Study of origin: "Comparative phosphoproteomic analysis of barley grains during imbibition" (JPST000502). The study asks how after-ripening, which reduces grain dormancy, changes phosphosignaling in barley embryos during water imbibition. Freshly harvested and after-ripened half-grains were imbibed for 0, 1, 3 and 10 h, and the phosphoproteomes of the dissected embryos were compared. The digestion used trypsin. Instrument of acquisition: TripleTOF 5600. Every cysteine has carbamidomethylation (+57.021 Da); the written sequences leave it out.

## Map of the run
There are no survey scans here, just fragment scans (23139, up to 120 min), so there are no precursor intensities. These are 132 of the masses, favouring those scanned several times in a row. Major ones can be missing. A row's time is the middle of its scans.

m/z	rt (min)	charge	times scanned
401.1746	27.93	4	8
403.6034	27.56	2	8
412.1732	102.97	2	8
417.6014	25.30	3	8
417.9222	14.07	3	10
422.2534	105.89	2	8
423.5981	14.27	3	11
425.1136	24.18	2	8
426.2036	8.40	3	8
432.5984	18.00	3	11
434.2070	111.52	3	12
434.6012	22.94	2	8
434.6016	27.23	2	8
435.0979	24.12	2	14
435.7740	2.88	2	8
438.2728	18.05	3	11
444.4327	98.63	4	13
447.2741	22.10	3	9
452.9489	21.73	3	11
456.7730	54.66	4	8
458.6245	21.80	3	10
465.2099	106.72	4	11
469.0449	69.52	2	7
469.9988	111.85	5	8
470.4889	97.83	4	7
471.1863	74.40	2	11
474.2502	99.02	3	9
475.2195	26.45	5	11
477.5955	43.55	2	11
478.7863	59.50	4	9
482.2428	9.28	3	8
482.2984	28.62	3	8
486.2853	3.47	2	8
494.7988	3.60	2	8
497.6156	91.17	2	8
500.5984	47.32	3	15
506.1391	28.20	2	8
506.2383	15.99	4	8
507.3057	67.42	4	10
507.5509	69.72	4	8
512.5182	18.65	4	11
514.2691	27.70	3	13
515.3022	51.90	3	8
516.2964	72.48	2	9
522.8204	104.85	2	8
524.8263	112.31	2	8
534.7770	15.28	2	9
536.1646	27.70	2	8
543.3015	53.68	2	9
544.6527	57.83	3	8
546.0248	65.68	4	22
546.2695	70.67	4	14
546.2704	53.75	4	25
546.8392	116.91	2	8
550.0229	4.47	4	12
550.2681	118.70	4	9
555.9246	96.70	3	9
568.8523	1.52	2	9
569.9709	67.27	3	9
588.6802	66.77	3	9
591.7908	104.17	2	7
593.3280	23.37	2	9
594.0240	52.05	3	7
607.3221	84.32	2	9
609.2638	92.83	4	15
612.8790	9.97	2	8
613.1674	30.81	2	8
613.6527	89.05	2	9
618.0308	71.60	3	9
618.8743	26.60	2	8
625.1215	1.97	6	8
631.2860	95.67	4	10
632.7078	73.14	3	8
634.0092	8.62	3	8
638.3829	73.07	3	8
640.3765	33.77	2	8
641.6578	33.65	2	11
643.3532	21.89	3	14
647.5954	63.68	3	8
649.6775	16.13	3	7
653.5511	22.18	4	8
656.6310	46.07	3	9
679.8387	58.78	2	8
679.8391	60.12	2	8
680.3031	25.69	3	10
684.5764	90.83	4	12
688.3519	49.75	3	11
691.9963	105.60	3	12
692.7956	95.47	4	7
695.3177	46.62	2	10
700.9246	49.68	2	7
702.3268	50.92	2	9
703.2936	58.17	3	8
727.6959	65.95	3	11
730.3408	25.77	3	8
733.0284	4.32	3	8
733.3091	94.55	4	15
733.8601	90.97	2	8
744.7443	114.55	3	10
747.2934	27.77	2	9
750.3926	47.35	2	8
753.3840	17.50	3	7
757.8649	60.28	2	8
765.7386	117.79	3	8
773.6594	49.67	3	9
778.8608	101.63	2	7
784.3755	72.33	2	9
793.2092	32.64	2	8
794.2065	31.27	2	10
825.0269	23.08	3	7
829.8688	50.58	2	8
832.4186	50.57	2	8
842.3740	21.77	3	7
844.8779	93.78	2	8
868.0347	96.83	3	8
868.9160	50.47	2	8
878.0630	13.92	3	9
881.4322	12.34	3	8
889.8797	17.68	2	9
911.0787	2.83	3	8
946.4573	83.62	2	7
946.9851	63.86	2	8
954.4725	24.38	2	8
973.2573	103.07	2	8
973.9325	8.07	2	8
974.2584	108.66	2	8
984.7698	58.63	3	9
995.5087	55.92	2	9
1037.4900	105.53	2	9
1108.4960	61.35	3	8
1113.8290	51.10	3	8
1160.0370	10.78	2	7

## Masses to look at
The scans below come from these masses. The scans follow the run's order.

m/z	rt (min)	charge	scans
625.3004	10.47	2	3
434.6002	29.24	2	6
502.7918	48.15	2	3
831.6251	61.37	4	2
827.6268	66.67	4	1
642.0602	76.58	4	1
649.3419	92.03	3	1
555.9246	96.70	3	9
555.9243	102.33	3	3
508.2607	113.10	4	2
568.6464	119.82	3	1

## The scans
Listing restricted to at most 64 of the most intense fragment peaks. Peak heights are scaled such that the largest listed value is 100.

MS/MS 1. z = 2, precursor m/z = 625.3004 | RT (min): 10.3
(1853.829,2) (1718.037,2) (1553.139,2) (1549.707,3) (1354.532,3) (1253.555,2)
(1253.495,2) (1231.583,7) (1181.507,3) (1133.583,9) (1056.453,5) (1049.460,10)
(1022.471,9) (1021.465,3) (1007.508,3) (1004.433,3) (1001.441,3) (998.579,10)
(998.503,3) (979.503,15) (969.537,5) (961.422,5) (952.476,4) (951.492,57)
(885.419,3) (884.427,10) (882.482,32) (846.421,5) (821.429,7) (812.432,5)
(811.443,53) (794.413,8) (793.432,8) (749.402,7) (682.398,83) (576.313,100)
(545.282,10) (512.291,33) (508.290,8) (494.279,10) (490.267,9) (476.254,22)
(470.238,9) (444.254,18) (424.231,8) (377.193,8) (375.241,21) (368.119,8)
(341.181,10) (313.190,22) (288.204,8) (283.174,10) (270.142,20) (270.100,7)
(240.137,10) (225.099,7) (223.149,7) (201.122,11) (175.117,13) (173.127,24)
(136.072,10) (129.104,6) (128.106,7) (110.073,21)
Peak labels:
ion	m/z
immonium H	110.073
a2+	173.127
y1+	175.117
b2+	201.122
internal HS	225.099
b3-H3PO4+	270.142
y2+	288.204
y5++	313.190
b4-H3PO4+	341.181
b3+	368.119
y3+	375.241
y9-H3PO4++	476.254
y4-H2O+	494.279
y4+	512.291
prec-H3PO4++	576.313
y6+	682.398
y7-H2O+	793.432
y7-NH3+	794.413
y7+	811.443
y8+	882.482
y9-H3PO4+	951.492
y9+	1049.460
ID: SIS(+79.97)AEGLHSLR - high

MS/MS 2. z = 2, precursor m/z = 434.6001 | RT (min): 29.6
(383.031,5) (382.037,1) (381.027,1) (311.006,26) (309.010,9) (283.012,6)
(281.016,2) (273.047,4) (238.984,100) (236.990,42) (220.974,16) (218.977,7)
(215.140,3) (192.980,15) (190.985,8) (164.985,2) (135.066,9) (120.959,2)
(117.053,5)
Peak labels: none
ID: no reliable match

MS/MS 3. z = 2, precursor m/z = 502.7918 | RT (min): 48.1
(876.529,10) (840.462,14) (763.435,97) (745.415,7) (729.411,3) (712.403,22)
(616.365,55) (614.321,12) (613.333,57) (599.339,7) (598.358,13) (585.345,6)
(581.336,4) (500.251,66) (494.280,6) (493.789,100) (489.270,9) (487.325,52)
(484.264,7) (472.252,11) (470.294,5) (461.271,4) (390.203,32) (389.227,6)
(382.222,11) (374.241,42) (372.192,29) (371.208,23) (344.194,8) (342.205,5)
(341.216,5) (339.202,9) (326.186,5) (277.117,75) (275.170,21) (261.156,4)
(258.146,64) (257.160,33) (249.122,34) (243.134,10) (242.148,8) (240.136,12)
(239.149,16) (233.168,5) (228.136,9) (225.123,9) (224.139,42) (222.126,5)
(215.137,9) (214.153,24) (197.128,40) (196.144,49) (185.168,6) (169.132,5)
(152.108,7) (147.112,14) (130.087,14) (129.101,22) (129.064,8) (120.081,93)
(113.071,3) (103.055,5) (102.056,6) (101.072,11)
Peak labels:
ion	m/z
a1+	101.072
immonium E	102.056
immonium F	120.081
y1-H2O+	129.101
y1-NH3+	130.087
y1+	147.112
a2+	214.153
internal EL-CO	215.137
b2-H2O+	224.139
b2-NH3+	225.123
internal VQ	228.136
b2+	242.148
internal EL	243.134
internal FE-CO	249.122
y2-H2O+	257.160
y2-NH3+	258.146
y2+	275.170
internal FE	277.117
internal LVQ	341.216
b3-H2O+	371.208
b3-NH3+	372.192
y3+	374.241
y6++	382.222
internal LFE	390.203
y4-NH3+	470.294
y4+	487.325
internal FELV	489.270
prec-H2O++	493.789
prec-NH3++	494.280
b4-H2O+	500.251
y5-H2O+	598.358
y5-NH3+	599.339
b5-H2O+	613.333
b5-NH3+	614.321
y5+	616.365
b6-H2O+	712.403
y6-H2O+	745.415
y6+	763.435
b7-H2O+	840.462
y7+	876.529
ID: QLFELVQK - high

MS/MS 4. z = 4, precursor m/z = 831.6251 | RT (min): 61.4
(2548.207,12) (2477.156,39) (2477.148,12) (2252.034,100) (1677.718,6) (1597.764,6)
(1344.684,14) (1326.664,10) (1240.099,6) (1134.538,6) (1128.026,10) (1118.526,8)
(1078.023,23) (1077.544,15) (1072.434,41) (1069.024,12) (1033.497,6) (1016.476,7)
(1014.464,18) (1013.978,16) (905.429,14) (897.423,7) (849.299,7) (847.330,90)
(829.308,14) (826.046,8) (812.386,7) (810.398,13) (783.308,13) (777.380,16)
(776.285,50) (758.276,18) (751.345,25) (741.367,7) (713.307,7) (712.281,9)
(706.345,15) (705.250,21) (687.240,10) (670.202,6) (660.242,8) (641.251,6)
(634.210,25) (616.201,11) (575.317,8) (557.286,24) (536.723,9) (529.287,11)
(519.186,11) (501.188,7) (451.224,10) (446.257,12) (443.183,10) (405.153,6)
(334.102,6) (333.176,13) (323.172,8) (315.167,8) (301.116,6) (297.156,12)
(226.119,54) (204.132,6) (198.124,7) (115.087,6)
Peak labels:
ion	m/z
internal PQ-CO	198.124
y2+	204.132
internal PQ	226.119
internal APQ	297.156
internal DGQ	301.116
y3-H2O+	315.167
internal PQP	323.172
y3+	333.176
b3+	334.102
y4+	446.257
b5+	519.186
y5-H2O+	557.286
b6-H2O+	616.201
b6+	634.210
b7-CH4SO+	641.251
b7-H2O+	687.240
b7+	705.250
y6+	706.345
y21+++	751.345
b8-H2O+	758.276
b8+	776.285
y7+	777.380
b9-H2O+	829.308
b9+	847.330
y26+++	897.423
y8+	905.429
y18++	1013.978
y9-NH3+	1016.476
y9+	1033.497
b11+	1072.434
y21-H3PO4++	1077.544
y10+	1134.538
y12-H2O+	1326.664
y12+	1344.684
y15-H3PO4+	1597.764
y21+	2252.034
y23+	2477.156
y24+	2548.207
ID: AM(+15.99)DGQDAAAPQPGAPPHPSS(+79.97)PLTQQAMELEGK - medium; else AM(+15.99)DGQDAAAPQPGAPPHPS(+79.97)SPLTQQAMELEGK - very low

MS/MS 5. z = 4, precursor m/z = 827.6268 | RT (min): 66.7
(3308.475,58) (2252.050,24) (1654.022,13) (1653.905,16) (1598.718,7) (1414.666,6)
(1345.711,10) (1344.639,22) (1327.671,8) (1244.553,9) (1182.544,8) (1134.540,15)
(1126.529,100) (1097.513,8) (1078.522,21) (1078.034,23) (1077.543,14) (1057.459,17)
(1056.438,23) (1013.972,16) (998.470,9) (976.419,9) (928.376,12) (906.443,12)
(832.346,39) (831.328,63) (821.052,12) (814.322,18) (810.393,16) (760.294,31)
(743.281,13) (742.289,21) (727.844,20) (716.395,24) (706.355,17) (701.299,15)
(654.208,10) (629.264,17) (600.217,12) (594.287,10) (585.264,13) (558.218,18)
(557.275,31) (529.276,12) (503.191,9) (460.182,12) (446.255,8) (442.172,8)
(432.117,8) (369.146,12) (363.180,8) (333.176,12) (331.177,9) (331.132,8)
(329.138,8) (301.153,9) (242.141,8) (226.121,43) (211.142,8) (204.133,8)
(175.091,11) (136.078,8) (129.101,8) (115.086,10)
Peak labels:
ion	m/z
y1-H2O+	129.101
a2+	175.091
y2+	204.133
y3+	333.176
y4+	446.255
internal QAME	460.182
b5+	503.191
b6-H2O+	600.217
y6+	706.355
b8-H2O+	742.289
b8-NH3+	743.281
b8+	760.294
b9+	831.328
b10+	928.376
y18++	1013.972
b11+	1056.438
y21-H3PO4++	1077.543
y21++	1126.529
y10+	1134.540
y12-NH3+	1327.671
y14+	1598.718
y21+	2252.050
ID: AMDGQDAAAPQPGAPPHPSS(+79.97)PLTQQAMELEGK - medium; else AMDGQDAAAPQPGAPPHPS(+79.97)SPLTQQAMELEGK - very low

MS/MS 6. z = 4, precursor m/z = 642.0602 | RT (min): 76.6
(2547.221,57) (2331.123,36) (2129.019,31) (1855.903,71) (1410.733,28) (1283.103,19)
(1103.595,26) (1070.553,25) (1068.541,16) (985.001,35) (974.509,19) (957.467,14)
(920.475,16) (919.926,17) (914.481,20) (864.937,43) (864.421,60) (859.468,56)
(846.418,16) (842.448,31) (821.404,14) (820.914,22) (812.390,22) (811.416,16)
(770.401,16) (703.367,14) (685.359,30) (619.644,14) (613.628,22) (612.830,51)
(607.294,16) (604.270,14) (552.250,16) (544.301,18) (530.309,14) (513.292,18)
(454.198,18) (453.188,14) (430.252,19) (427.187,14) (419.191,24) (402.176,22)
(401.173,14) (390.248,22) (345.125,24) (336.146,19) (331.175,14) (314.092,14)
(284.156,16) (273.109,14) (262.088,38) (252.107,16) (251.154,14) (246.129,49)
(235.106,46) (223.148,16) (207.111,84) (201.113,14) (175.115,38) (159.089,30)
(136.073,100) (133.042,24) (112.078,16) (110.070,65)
Peak labels:
ion	m/z
immonium H	110.070
immonium C(cam)	133.042
immonium Y	136.073
immonium W	159.089
a2+	207.111
b2+	235.106
internal TC	262.088
b4-H2O+	419.191
internal EWH	453.188
y5-NH3+	513.292
y5+	530.309
y10++	544.301
y11++	612.830
y13++	770.401
y14-NH3++	812.390
y14++	820.914
y8-NH3+	842.448
y8+	859.468
y15++	864.421
y16-NH3++	919.926
y9-NH3+	957.467
y9+	974.509
y17++	985.001
y10-NH3+	1070.553
y12+	1410.733
y16+	1855.903
y18+	2129.019
y20+	2331.123
ID: AYTTCLQSTEWHIDSELAAGRR - high

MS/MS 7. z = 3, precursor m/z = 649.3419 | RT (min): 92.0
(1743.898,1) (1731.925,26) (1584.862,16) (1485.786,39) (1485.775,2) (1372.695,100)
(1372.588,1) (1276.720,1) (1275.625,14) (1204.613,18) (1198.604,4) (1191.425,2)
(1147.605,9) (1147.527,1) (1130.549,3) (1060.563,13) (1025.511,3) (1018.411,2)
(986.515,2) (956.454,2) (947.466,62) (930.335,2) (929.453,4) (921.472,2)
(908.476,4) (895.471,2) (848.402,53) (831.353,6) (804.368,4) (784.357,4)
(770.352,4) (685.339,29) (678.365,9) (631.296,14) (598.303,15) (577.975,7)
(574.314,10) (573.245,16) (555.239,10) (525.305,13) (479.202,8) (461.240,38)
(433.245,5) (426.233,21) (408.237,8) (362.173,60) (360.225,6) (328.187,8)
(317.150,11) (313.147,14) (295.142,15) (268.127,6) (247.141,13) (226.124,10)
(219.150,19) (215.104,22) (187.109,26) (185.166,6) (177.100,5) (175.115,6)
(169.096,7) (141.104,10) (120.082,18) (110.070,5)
Peak labels:
ion	m/z
immonium H	110.070
immonium F	120.082
internal PA-CO	141.104
internal PA	169.096
a2+	187.109
b2+	215.104
b3+	362.173
internal PAGSI	426.233
a4+	433.245
b4+	461.240
internal PAGSIV	525.305
b5+	574.314
y16+++	577.975
y5+	598.303
y6+	685.339
y7+	848.402
y8-H2O+	929.453
y8+	947.466
y9+	1060.563
y10-NH3+	1130.549
y10+	1147.605
y11+	1204.613
y12+	1275.625
y13+	1372.695
y14+	1485.786
y15+	1584.862
y16+	1731.925
ID: DVFVIPAGSIVYSANTHR - high

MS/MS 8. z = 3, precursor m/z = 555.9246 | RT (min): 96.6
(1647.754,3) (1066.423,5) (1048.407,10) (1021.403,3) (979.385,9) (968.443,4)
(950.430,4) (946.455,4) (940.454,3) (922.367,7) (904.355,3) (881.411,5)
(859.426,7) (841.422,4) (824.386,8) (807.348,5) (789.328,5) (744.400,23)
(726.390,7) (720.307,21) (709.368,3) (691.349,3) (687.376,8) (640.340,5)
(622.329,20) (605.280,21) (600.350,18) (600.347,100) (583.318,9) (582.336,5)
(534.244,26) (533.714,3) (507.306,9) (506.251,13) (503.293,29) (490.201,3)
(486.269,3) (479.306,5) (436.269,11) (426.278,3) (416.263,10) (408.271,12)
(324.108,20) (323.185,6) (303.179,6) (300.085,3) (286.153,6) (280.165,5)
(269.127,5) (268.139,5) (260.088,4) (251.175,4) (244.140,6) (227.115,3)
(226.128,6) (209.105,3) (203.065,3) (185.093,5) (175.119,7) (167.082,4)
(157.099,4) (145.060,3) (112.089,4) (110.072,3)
Peak labels:
ion	m/z
internal GS	145.060
internal SP-CO	157.099
internal SP-H2O	167.082
y1+	175.119
internal SP	185.093
internal DS	203.065
b2-H3PO4+	226.128
internal SDG	260.088
y2-NH3+	286.153
y2+	303.179
b3-H3PO4+	323.185
b2+	324.108
y3+	416.263
b4-H3PO4+	436.269
y4-NH3+	486.269
b9++	490.201
y4+	503.293
a4+	506.251
b5-H3PO4+	507.306
b10++	533.714
b4+	534.244
y5-H2O+	582.336
y5-NH3+	583.318
y5+	600.347
b5+	605.280
b6-H3PO4+	622.329
y6+	687.376
b7-H3PO4+	709.368
b6+	720.307
y7-H2O+	726.390
y7+	744.400
b7-H2O+	789.328
b8-H3PO4+	824.386
y8-H2O+	841.422
y8+	859.426
b9-H3PO4+	881.411
b8-H2O+	904.355
b8+	922.367
y9+	946.455
b10-H3PO4+	968.443
b9+	979.385
b10-H2O+	1048.407
b10+	1066.423
ID: RS(+79.97)PLADSDGSPSLQR - high

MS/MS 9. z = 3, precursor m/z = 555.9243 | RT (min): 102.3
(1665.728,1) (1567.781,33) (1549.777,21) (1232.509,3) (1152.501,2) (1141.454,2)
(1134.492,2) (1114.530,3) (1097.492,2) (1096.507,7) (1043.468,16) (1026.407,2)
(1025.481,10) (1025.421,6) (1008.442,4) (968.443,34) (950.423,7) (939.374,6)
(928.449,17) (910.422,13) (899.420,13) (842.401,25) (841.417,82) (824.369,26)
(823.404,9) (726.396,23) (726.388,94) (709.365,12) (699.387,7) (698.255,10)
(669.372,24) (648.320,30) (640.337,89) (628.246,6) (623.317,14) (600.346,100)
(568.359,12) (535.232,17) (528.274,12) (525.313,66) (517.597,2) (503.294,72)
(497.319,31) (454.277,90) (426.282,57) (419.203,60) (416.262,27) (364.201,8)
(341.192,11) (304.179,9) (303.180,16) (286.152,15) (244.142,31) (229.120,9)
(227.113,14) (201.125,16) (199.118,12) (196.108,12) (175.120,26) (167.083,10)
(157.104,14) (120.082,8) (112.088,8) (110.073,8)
The same precursor as scan 8, but 6 min later. A modification may sit on another residue here, which would move the fragments between the two sites. Recurring here: scan 8's y1+, y2+, y3+, y4+ and y5+.
Peak labels:
ion	m/z
immonium R-NH3	112.088
y1+	175.120
internal SL	201.125
b2-NH3+	227.113
b2+	244.142
y2-NH3+	286.152
y2+	303.180
b3+	341.192
y3+	416.262
a4+	426.282
b4+	454.277
a5+	497.319
y4+	503.294
b5+	525.313
y5+	600.346
b6-NH3+	623.317
b6+	640.337
y6-H3PO4+	669.372
b7-H2O+	709.365
y7-H3PO4+	726.388
y7+	824.369
y8-H3PO4+	841.417
b8+	842.401
b9+	899.420
y9-H3PO4+	928.449
b10-H3PO4+	968.443
y9+	1026.407
y10-H3PO4+	1043.468
y11-H3PO4+	1114.530
y10+	1141.454
b12-H2O+	1232.509
ID: RSPLADSDGS(+79.97)PSLQR - high

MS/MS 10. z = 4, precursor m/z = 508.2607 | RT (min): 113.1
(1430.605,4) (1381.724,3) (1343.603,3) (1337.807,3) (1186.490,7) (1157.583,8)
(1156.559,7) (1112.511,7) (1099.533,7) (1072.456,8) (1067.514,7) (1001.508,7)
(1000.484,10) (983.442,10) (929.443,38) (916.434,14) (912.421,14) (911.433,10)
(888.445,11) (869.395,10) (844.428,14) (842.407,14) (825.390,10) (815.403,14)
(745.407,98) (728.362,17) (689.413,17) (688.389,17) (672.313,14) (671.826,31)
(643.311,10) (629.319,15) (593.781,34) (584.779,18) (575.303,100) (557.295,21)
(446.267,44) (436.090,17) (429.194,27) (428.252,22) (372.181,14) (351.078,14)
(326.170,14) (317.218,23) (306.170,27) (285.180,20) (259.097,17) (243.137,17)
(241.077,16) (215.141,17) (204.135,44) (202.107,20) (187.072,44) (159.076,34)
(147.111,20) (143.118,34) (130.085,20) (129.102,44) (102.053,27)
Peak labels:
ion	m/z
y1-H2O+	129.102
y1-NH3+	130.085
y1+	147.111
a2+	159.076
b2+	187.072
y2+	204.135
internal LE-CO	215.141
internal LE	243.137
b6-H2O++	306.170
y3+	317.218
y4-H2O+	428.252
y4+	446.267
y5-H2O+	557.295
y5+	575.303
b12-H2O++	584.779
b12++	593.781
b13++	643.311
b14++	671.826
y6+	688.389
b15++	728.362
y7+	745.407
b11-NH3+	1112.511
ID: DAASKREEGQGGVGLEEIGK - fairly high

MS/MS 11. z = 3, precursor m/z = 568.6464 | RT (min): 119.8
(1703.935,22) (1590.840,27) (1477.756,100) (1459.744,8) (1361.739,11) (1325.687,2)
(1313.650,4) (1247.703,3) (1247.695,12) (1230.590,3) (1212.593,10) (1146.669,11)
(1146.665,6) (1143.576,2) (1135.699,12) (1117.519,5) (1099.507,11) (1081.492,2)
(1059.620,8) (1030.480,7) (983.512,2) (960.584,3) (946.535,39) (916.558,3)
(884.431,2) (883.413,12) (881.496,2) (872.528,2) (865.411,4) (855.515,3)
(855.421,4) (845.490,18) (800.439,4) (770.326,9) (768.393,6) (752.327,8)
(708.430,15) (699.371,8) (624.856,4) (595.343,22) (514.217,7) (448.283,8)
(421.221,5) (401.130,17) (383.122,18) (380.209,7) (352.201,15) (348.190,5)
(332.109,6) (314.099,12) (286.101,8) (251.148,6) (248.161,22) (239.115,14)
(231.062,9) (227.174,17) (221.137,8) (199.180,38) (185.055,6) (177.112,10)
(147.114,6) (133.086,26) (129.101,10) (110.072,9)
Peak labels:
ion	m/z
immonium H	110.072
y1-H2O+	129.101
y1+	147.114
a2+	199.180
b2+	227.174
internal DD	231.062
internal TH	239.115
y2+	248.161
internal DDT-H2O	314.099
internal DDT	332.109
internal LFS	348.190
internal ITH	352.201
y4+	448.283
y5+	595.343
y6+	708.430
y7+	845.490
y8+	946.535
y9+	1059.620
y10+	1146.665
y11+	1247.703
b12-H2O+	1325.687
y13-H2O+	1459.744
y13+	1477.756
y14+	1590.840
prec+	1703.935
ID: LLDDTSITHLFSITK - high

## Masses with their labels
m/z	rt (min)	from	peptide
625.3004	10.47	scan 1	SIS(+79.97)AEGLHSLR
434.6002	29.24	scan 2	unassigned
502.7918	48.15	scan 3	QLFELVQK
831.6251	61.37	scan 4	AM(+15.99)DGQDAAAPQPGAPPHPSS(+79.97)PLTQQAMELEGK (site uncertain)
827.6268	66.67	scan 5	AMDGQDAAAPQPGAPPHPSS(+79.97)PLTQQAMELEGK (site uncertain)
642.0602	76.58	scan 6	AYTTCLQSTEWHIDSELAAGRR
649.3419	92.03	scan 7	DVFVIPAGSIVYSANTHR
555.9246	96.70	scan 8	RS(+79.97)PLADSDGSPSLQR
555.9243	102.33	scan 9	RSPLADSDGS(+79.97)PSLQR
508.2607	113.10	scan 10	DAASKREEGQGGVGLEEIGK
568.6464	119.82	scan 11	LLDDTSITHLFSITK